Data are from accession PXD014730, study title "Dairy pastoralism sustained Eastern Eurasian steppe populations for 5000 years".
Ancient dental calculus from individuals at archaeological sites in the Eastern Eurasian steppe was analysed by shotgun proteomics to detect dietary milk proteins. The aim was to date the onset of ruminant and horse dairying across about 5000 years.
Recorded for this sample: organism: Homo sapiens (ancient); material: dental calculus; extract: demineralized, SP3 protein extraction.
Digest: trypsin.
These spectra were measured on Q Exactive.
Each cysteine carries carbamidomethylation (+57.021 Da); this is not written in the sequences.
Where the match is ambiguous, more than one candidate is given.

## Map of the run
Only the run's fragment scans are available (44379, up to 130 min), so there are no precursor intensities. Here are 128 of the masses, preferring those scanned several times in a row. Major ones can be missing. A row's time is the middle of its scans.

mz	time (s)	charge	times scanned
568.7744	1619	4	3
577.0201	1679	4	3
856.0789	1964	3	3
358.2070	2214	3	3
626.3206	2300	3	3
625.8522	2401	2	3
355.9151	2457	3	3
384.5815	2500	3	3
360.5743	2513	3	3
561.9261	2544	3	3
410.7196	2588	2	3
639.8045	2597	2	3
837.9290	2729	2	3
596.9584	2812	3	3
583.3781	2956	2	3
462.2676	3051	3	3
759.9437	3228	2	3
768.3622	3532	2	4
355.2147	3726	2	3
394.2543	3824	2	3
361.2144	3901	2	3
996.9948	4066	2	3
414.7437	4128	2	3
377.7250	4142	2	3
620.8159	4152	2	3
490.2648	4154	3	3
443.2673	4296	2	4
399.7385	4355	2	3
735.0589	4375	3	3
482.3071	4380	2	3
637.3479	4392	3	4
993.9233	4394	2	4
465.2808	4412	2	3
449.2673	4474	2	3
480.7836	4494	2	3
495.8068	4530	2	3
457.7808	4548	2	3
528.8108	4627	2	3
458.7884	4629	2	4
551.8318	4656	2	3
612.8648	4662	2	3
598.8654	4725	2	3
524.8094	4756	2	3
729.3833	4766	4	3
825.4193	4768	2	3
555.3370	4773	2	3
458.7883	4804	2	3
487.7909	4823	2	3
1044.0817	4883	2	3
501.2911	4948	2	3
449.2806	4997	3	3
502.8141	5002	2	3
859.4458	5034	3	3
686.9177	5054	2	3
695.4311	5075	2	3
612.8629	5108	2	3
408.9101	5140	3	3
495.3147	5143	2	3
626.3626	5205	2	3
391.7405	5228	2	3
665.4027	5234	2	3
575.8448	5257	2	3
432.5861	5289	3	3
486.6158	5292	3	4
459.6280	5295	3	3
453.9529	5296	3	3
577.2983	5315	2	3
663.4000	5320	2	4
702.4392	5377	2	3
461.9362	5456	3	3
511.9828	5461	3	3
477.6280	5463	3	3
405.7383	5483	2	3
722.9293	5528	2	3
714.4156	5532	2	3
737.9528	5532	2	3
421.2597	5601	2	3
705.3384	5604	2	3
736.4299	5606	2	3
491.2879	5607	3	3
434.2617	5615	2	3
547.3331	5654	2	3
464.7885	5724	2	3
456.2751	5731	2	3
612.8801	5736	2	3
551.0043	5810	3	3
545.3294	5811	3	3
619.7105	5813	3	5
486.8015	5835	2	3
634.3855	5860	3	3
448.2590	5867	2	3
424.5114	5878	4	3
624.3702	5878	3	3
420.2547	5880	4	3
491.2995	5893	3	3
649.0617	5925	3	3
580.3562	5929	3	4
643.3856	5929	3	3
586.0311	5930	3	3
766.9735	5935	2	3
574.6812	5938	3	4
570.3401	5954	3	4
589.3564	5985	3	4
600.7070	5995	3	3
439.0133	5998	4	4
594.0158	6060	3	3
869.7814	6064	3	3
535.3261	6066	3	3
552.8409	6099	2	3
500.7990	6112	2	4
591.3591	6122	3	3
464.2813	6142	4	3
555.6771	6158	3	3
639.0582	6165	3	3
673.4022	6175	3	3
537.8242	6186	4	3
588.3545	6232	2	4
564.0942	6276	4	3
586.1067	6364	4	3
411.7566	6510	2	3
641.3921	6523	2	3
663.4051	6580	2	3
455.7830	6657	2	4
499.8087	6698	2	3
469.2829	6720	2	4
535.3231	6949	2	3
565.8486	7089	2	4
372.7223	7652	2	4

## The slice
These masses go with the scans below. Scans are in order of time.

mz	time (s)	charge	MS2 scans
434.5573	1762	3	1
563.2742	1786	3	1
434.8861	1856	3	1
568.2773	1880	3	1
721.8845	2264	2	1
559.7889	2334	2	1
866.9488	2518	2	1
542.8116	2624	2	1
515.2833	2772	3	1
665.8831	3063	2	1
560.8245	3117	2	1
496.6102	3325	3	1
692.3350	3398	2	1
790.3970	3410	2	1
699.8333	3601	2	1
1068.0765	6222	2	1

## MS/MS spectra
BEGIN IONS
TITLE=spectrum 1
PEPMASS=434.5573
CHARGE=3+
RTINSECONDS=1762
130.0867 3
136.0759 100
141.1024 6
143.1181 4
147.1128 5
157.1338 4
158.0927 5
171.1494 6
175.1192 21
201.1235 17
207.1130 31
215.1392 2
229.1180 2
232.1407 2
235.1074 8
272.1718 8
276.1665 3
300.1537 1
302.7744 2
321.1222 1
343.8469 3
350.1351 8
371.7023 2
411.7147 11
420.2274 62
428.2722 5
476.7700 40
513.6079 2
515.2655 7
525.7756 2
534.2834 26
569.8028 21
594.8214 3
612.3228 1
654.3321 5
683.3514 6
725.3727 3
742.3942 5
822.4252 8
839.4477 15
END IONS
Ions assigned:
175.12,y1
272.17,y2
428.27,y3
742.39,y6
371.70,y6^2+
839.45,y7
420.23,y7^2+
476.77,y8^2+
534.28,y9^2+
569.80,y10^2+
235.11,b2
350.14,b3
158.09,y1-17
654.33,y5-17
725.37,y6-17
822.43,y7-17
411.71,y7-17^2+
525.78,y9-17^2+
207.11,a2
201.12,internal DI-28
229.12,internal DI
300.15,internal ADI
136.08,imm. Y
Leading candidate: YADIPANERPR (prob. 0.99)

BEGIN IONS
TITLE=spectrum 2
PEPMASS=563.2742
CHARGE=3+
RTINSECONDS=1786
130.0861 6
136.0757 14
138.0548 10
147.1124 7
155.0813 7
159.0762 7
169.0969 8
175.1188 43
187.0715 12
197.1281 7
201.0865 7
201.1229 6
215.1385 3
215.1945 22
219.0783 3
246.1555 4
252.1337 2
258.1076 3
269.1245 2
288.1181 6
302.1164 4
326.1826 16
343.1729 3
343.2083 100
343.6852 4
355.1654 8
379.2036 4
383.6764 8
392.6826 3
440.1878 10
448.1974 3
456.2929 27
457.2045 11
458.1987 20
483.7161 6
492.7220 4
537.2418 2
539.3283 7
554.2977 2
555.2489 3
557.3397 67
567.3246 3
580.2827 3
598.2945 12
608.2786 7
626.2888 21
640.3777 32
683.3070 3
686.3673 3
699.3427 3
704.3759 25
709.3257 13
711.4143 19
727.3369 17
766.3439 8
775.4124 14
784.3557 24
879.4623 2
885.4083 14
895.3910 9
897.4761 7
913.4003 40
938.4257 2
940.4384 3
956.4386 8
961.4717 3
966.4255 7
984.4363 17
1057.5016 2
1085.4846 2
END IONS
Ions assigned:
175.12,y1
246.16,y2
343.21,y3
456.29,y4
557.34,y5
704.38,y6
775.41,y7
961.47,y9
187.07,b2
343.17,b3
458.20,b4
555.25,b5
626.29,b6
727.34,b7
784.36,b8
392.68,b8^2+
913.40,b9
457.20,b9^2+
984.44,b10
492.72,b10^2+
326.18,y3-17
539.33,y5-18
640.38,y6-64
686.37,y6-18
343.69,y6-18^2+
711.41,y7-64
379.20,y7-18^2+
897.48,y9-64
440.19,b4-18
537.24,b5-18
269.12,b5-18^2+
608.28,b6-18
709.33,b7-18
355.17,b7-18^2+
766.34,b8-18
383.68,b8-18^2+
895.39,b9-18
448.20,b9-18^2+
966.43,b10-18
483.72,b10-18^2+
159.08,a2
598.29,a6
699.34,a7
885.41,a9
956.44,a10
169.10,internal PA
197.13,internal TI-18
201.09,internal EA
215.14,internal TI
219.08,internal AM(ox)
258.11,internal GEA
288.12,internal TGE
Leading candidate: EGRN(deam)PATGEAM(ox)TIPAR (prob. 0.99)

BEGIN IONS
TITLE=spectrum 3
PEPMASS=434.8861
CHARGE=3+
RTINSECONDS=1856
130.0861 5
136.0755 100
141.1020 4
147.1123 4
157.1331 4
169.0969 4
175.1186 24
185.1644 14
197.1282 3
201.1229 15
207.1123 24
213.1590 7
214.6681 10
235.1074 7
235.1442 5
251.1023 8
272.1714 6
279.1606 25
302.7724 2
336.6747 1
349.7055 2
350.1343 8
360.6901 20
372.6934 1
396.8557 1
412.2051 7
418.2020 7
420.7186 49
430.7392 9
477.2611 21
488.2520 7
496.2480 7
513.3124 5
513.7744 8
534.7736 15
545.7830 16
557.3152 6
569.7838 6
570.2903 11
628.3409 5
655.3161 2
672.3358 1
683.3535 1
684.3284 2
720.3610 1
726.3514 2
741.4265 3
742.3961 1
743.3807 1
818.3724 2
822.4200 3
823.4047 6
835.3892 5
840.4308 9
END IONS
Against scan 1, this peptide measures about 0.99 Da heavier. Recurring here: that scan's b2, b3, y1 and y2. Shifted by that mass, divided by the ion's charge: that scan's y6 to 743.38, y7 to 840.43, y7^2+ to 420.72, y8^2+ to 477.26, y9^2+ to 534.77.
Ions assigned:
175.12,y1
272.17,y2
557.32,y4
279.16,y4^2+
672.34,y5
336.67,y5^2+
743.38,y6
840.43,y7
420.72,y7^2+
477.26,y8^2+
534.77,y9^2+
570.29,y10^2+
235.11,b2
350.13,b3
655.32,y5-17
726.35,y6-17
822.42,y7-18
823.40,y7-17
412.21,y7-17^2+
207.11,a2
141.10,internal PA-28
169.10,internal PA
136.08,imm. Y
Leading candidate: YADIPAN(deam)ERPR (prob. 0.99)

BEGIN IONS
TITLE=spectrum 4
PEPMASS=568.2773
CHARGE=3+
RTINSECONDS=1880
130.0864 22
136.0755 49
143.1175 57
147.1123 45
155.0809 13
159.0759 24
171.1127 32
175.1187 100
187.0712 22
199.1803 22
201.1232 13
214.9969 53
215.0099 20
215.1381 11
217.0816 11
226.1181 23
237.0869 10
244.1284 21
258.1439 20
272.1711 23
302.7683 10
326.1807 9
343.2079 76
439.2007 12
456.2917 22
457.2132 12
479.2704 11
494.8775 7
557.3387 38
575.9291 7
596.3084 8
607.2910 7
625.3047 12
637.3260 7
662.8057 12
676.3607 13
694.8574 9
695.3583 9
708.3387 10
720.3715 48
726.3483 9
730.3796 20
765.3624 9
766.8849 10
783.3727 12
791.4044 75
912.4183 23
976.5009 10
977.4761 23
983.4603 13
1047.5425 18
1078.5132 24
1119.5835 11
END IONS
Relative to scan 2, this peptide measures about 15.01 Da heavier. Shared peaks include scan 2's b2, y1, y3, y4 and y5.
Ions assigned:
175.12,y1
343.21,y3
456.29,y4
557.34,y5
720.37,y6
791.40,y7
977.48,y9
1078.51,y10
187.07,b2
457.21,b4
625.30,b6
726.35,b7
783.37,b8
912.42,b9
983.46,b10
326.18,y3-17
439.20,b4-18
607.29,b6-18
708.34,b7-18
765.36,b8-18
159.08,a2
215.14,internal TI
Leading candidate: EGRNPATGEAM(diox)TIPAR (prob. 0.90)

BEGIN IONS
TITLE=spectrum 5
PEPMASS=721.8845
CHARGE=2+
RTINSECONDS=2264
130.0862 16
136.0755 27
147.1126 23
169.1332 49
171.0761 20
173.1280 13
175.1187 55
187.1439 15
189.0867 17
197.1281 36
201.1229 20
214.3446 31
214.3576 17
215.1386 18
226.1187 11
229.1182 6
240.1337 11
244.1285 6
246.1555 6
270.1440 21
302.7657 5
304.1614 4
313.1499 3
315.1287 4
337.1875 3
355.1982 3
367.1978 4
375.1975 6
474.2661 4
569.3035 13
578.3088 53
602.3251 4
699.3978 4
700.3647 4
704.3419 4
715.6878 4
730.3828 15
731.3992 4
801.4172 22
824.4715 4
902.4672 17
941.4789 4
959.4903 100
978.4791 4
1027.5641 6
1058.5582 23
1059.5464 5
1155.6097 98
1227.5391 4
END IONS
Ions assigned:
175.12,y1
304.16,y2
375.20,y3
474.27,y4
602.33,y5
730.38,y6
801.42,y7
902.47,y8
959.49,y9
1058.56,y10
1155.61,y11
578.31,y11^2+
189.09,b2
941.48,y9-18
569.30,y11-18^2+
171.08,b2-18
270.14,b3-18
367.20,b4-18
169.13,internal VP-28
173.13,internal TV-28
197.13,internal VP
201.12,internal TV
355.20,internal PVGT
Leading candidate: STVPVGTAQQVAER (prob. 0.99)

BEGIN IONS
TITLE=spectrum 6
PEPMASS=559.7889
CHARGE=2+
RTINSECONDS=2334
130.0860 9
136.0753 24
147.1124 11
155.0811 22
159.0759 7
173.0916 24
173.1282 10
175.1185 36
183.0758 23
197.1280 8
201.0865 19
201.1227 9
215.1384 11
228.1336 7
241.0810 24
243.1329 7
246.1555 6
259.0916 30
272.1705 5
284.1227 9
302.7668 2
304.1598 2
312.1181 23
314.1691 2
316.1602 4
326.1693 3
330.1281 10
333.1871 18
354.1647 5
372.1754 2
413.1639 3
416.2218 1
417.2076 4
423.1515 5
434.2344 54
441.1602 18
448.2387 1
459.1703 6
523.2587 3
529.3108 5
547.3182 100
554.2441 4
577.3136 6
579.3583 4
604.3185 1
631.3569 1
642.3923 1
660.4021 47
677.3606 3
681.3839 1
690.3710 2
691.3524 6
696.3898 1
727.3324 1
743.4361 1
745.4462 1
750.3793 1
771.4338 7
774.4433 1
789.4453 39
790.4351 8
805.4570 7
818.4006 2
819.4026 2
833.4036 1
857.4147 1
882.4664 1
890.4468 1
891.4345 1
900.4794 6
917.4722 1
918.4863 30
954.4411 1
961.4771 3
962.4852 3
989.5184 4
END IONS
Ions assigned:
175.12,y1
246.16,y2
333.19,y3
434.23,y4
547.32,y5
660.40,y6
789.45,y7
918.49,y8
989.52,y9
201.09,b2
330.13,b3
459.17,b4
316.16,y3-17
416.22,y4-18
417.21,y4-17
529.31,y5-18
642.39,y6-18
771.43,y7-18
900.48,y8-18
183.08,b2-18
312.12,b3-18
441.16,b4-18
554.24,b5-18
173.09,a2
159.08,internal SA
197.13,internal LT-18
215.14,internal LT
241.08,internal EE-18
243.13,internal EI
259.09,internal EE
354.16,internal EEI-18
372.18,internal EEI
Leading candidate: EAEEILTSAR (prob. 0.99)

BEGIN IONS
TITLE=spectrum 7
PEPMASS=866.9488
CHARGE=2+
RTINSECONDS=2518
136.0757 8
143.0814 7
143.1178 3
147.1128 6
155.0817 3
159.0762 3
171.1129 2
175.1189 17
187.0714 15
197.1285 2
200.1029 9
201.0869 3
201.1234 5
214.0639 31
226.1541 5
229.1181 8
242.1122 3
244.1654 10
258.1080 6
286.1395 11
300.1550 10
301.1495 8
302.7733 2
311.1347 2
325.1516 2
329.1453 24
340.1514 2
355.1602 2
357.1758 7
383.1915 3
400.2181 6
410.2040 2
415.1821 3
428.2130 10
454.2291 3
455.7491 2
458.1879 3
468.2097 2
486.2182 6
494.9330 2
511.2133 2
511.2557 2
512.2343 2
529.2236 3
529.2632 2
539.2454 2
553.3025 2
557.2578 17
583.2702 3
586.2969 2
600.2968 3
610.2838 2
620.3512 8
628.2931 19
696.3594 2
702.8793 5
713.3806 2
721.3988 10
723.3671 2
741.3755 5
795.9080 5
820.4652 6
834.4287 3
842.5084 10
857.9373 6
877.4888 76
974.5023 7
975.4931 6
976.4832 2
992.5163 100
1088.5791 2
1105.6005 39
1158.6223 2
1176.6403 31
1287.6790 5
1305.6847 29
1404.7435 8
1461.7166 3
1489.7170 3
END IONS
Ions assigned:
147.11,y1
244.17,y2
620.35,y5
721.40,y6
820.47,y7
877.49,y8
992.52,y9
1105.60,y10
553.30,y10^2+
1176.64,y11
1305.68,y12
1404.74,y13
702.88,y13^2+
795.91,y15^2+
143.08,b2
200.10,b3
329.15,b4
428.21,b5
557.26,b6
628.29,b7
741.38,b8
1489.72,b15
226.15,y2-18
974.50,y9-18
975.49,y9-17
1088.58,y10-17
1158.62,y11-18
1287.68,y12-18
311.13,b4-18
410.20,b5-18
539.25,b6-18
610.28,b7-18
723.37,b8-18
301.15,a4
400.22,a5
529.26,a6
600.30,a7
713.38,a8
857.94,parent-18^2+
159.08,internal TG
187.07,internal GE
201.09,internal EA
201.12,internal VT
229.12,internal EV
258.11,internal AGE
286.14,internal GEV
300.16,internal VEA
357.18,internal AGEV
415.18,internal GEVE
136.08,imm. Y
Leading candidate: AAGEVEAIDGVTGRYPK (prob. 0.99)

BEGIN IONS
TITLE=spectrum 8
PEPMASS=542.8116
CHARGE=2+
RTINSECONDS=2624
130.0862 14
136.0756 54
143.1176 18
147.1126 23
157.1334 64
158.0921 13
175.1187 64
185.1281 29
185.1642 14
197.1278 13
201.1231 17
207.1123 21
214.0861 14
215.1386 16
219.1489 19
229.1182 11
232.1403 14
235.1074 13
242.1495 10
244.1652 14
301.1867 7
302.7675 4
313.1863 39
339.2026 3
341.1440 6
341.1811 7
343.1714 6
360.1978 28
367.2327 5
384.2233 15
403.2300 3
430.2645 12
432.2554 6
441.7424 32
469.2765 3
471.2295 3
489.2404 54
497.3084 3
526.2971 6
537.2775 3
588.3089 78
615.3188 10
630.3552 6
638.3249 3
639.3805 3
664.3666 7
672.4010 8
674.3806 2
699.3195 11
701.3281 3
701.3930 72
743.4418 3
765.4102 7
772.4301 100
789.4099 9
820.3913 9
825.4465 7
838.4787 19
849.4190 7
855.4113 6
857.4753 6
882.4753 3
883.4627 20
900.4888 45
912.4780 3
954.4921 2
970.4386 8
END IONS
Ions assigned:
175.12,y1
232.14,y2
360.20,y3
489.24,y4
588.31,y5
701.39,y6
772.43,y7
900.49,y8
185.13,b2
313.19,b3
384.22,b4
497.31,b5
158.09,y1-17
343.17,y3-17
471.23,y4-18
882.48,y8-18
883.46,y8-17
441.74,y8-18^2+
157.13,a2
201.12,internal VE-28
229.12,internal VE
242.15,internal LQ
Leading candidate: ALQALVEQGR (prob. 0.99)

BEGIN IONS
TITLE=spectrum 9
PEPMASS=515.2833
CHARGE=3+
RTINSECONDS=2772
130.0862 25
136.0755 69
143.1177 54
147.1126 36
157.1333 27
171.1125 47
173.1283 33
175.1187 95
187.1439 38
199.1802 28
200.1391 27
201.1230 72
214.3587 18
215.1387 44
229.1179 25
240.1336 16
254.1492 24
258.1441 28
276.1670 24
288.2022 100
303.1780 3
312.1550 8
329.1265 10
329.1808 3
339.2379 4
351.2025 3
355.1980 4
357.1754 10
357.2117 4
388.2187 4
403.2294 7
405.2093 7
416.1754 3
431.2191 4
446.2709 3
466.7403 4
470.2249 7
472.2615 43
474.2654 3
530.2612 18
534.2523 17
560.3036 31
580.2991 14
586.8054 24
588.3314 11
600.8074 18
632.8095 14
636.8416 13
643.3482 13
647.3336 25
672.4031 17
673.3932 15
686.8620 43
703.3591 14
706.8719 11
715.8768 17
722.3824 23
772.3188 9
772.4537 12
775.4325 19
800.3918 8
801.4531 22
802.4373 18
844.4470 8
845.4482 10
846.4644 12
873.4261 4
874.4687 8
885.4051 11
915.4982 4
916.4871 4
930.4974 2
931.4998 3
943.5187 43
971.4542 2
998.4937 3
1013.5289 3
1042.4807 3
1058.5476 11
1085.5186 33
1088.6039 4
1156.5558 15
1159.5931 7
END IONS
Ions assigned:
175.12,y1
276.17,y2
405.21,y3
534.25,y4
647.33,y5
775.43,y6
388.22,y6^2+
846.46,y7
943.52,y8
472.26,y8^2+
1058.55,y9
1159.59,y10
580.30,y10^2+
636.84,y11^2+
715.88,y13^2+
171.11,b2
706.87,y13-18^2+
254.15,b3-18
143.12,a2
Leading candidate: LGTLTDPAKIEETR (prob. 0.99)

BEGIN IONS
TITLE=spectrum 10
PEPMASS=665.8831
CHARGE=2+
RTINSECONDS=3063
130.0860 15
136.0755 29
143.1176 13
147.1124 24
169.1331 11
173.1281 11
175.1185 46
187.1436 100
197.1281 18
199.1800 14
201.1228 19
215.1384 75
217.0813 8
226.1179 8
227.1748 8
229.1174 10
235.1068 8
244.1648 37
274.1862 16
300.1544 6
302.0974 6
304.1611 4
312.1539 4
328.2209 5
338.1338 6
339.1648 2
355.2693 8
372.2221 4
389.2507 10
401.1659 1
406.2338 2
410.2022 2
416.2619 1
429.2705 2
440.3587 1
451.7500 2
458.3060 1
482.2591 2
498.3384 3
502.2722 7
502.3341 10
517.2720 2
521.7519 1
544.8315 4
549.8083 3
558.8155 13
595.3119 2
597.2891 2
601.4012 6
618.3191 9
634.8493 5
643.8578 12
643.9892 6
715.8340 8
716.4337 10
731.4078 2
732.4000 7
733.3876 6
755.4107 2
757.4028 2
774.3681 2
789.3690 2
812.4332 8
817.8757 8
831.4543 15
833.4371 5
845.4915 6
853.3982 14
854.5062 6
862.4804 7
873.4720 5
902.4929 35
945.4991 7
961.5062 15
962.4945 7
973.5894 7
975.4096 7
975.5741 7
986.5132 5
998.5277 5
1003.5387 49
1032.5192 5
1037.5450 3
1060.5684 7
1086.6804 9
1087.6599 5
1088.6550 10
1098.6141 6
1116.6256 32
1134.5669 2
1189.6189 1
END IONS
Ions assigned:
147.11,y1
389.25,y3
502.33,y4
601.40,y5
716.43,y6
831.45,y7
902.49,y8
451.75,y8^2+
1003.54,y9
502.27,y9^2+
1116.63,y10
558.82,y10^2+
215.14,b2
328.22,b3
429.27,b4
130.09,y1-17
372.22,y3-17
986.51,y9-17
1098.61,y10-18
549.81,y10-18^2+
197.13,b2-18
187.14,a2
199.18,internal LL-28
227.17,internal LL
302.10,internal ADD
401.17,internal ADDV
Leading candidate: TLLTADDVLNKK (prob. 0.99)

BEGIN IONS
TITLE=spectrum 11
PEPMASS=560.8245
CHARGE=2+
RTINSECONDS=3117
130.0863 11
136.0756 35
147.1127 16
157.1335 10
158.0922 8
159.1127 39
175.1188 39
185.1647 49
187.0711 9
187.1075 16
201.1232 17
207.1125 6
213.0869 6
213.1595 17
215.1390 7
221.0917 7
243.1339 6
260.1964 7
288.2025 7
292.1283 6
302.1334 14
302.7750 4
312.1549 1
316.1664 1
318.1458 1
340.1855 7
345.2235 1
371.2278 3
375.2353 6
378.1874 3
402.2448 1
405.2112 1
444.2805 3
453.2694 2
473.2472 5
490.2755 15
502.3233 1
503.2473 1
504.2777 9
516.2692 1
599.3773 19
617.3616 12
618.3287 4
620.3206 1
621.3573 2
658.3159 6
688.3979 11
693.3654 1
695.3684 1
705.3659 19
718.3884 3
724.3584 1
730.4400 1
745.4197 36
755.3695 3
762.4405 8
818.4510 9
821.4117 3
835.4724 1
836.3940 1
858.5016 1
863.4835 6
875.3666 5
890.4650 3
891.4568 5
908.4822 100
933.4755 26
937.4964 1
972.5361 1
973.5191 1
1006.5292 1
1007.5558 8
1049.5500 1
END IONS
Ions assigned:
175.12,y1
375.24,y3
688.40,y6
745.42,y7
908.48,y8
1007.56,y9
213.16,b2
504.28,b5
617.36,b6
158.09,y1-17
890.47,y8-18
891.46,y8-17
185.16,a2
201.12,internal TV
215.14,internal LE-28
221.09,internal YG
243.13,internal LE
292.13,internal YGA
405.21,internal YGAL
136.08,imm. Y
Leading candidate: IVYGALETVR (prob. 0.99)

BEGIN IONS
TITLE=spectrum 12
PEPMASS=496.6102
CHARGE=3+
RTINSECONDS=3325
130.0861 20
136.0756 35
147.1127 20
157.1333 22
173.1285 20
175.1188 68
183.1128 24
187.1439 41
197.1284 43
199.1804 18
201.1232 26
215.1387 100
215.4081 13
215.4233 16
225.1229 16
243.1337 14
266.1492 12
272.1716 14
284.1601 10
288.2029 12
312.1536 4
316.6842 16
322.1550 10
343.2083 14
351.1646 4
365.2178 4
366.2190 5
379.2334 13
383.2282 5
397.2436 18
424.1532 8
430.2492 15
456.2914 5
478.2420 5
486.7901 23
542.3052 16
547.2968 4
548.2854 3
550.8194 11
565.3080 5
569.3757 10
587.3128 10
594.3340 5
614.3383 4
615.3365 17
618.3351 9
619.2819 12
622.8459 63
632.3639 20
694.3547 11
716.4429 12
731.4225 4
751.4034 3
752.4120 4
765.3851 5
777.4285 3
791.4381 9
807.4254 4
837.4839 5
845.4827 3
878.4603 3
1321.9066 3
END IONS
Ions assigned:
175.12,y1
632.36,y5
316.68,y5^2+
366.22,y6^2+
430.25,y7^2+
486.79,y8^2+
550.82,y9^2+
594.33,y10^2+
622.85,y11^2+
243.13,b2
615.34,y5-17
542.31,y9-17^2+
614.34,y11-17^2+
225.12,b2-18
215.14,a2
197.13,internal VP
Leading candidate: EIGSQIQVPGFRR picked at isotope +1 (prob. 0.99)

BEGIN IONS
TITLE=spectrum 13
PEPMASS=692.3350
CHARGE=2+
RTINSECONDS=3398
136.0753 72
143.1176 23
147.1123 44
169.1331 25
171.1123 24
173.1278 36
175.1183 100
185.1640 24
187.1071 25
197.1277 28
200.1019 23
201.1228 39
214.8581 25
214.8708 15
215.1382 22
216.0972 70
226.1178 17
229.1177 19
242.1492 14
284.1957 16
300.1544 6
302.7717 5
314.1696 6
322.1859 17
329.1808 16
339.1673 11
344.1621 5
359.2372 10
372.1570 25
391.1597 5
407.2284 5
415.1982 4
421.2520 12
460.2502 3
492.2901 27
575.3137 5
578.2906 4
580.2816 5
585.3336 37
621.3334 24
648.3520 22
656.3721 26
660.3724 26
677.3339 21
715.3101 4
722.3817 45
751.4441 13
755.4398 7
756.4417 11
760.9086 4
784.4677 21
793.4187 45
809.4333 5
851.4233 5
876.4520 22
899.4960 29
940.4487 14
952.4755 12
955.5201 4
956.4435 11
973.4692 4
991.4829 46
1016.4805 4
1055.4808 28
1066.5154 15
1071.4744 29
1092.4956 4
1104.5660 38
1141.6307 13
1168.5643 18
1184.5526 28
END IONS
Ions assigned:
175.12,y1
322.19,y2
421.25,y3
492.29,y4
621.33,y5
722.38,y6
793.42,y7
940.45,y8
1055.48,y9
1168.56,y10
216.10,b2
329.18,b3
876.45,y8-64
991.48,y9-64
1104.57,y10-64
300.15,internal EAV
Leading candidate: SQLDM(ox)ATEAVFR (prob. 0.99)

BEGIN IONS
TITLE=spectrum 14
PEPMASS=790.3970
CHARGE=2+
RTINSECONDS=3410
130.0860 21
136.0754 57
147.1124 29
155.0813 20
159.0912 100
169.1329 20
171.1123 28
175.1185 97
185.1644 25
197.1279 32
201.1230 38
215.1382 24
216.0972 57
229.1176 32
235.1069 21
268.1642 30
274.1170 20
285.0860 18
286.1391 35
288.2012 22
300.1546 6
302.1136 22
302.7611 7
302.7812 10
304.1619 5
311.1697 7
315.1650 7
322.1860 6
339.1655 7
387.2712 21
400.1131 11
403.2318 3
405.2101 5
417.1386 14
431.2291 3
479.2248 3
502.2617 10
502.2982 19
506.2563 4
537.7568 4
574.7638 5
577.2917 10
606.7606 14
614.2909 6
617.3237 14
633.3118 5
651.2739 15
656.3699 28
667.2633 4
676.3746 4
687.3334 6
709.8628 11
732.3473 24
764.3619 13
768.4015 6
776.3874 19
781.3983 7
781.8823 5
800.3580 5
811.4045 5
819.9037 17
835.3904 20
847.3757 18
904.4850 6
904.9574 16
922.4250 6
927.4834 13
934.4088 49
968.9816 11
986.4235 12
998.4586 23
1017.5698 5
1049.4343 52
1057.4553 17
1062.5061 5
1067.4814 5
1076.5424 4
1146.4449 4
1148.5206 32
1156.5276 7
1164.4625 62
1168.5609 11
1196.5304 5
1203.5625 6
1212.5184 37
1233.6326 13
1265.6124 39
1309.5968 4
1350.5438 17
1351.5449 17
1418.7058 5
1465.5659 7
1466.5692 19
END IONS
Ions assigned:
147.11,y1
479.22,y4
651.27,y6
764.36,y7
835.39,y8
998.46,y9
1168.56,y11
1265.61,y12
633.31,y12^2+
216.10,b2
315.17,b3
130.09,y1-17
201.12,y2-17
781.88,parent-17^2+
268.16,internal PGI
311.17,internal NVP
405.21,internal GIYA
431.23,internal PGIY
502.26,internal PGIYA
136.08,imm. Y
Leading candidate: TNVPGIYAIGDCTAK (prob. 0.95)
Likely also present: LGDFGAGLGYGQSELKAQAGTSNK (3+, m/z 790.40): b2 171.11, b3 286.14, y5 506.26, y6 577.29, y8 776.39, y9 904.49, y10 1017.57, y12 1233.63

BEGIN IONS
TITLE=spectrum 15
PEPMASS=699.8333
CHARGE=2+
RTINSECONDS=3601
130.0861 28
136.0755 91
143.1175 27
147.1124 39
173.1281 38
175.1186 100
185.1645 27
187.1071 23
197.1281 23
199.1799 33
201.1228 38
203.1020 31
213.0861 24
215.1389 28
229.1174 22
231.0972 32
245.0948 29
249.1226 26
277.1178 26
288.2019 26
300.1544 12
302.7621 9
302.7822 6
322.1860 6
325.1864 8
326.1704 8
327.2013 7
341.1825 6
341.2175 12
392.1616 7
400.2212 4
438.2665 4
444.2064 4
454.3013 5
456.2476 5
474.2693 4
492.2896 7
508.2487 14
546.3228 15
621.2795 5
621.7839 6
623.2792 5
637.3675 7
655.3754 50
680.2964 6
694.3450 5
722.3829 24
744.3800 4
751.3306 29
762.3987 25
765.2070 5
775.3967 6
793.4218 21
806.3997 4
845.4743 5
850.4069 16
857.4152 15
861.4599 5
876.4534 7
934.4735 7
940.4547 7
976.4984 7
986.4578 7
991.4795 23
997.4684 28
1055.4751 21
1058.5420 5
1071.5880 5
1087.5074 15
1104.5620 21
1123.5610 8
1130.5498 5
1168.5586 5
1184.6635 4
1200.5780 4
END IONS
Ions assigned:
175.12,y1
508.25,y4
623.28,y5
680.30,y6
751.33,y7
850.41,y8
997.47,y9
621.28,y11^2+
621.78,y11^2+ isotope
Leading candidate: GVPM(ox)FVAGDEFGR picked at isotope +1 (prob. 0.80); or GVP(ox)MFVAGDEFGR picked at isotope +1 (prob. 0.15)
The peaks do not settle the modification site.

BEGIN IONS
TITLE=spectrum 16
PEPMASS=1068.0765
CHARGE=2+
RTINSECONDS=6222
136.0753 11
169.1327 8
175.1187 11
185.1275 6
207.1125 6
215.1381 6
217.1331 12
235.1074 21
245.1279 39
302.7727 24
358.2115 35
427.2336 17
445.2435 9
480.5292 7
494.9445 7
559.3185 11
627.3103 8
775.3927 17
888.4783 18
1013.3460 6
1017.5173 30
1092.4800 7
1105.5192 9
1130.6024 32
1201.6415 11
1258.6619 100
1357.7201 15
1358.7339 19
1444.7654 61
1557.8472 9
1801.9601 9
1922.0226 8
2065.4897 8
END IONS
Ions assigned:
175.12,y1
559.32,y5
775.39,y7
888.48,y8
1017.52,y9
1130.60,y10
1201.64,y11
1258.66,y12
1357.72,y13
1444.77,y14
1557.85,y15
1801.96,y17
235.11,b2
207.11,a2
185.13,internal AL
215.14,internal IT
217.13,internal PF-28
245.13,internal PF
358.21,internal PFL
445.24,internal PFLS
136.08,imm. Y
1358.73,y13 isotope
Leading candidate: YAVPFLSVGALEITDEAIAR (prob. 0.99)

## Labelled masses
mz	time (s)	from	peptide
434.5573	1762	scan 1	YADIPANERPR
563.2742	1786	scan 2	EGRN(deam)PATGEAM(ox)TIPAR
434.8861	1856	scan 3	YADIPAN(deam)ERPR
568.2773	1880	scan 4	EGRNPATGEAM(diox)TIPAR
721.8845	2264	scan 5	STVPVGTAQQVAER
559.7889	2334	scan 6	EAEEILTSAR
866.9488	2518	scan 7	AAGEVEAIDGVTGRYPK
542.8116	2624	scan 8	ALQALVEQGR
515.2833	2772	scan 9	LGTLTDPAKIEETR
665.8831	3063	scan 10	TLLTADDVLNKK
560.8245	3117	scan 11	IVYGALETVR
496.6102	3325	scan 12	EIGSQIQVPGFRR picked at isotope +1
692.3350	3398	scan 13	SQLDM(ox)ATEAVFR
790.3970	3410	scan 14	TNVPGIYAIGDCTAK
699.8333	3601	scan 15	GVPM(ox)FVAGDEFGR picked at isotope +1 (site uncertain)
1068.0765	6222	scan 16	YAVPFLSVGALEITDEAIAR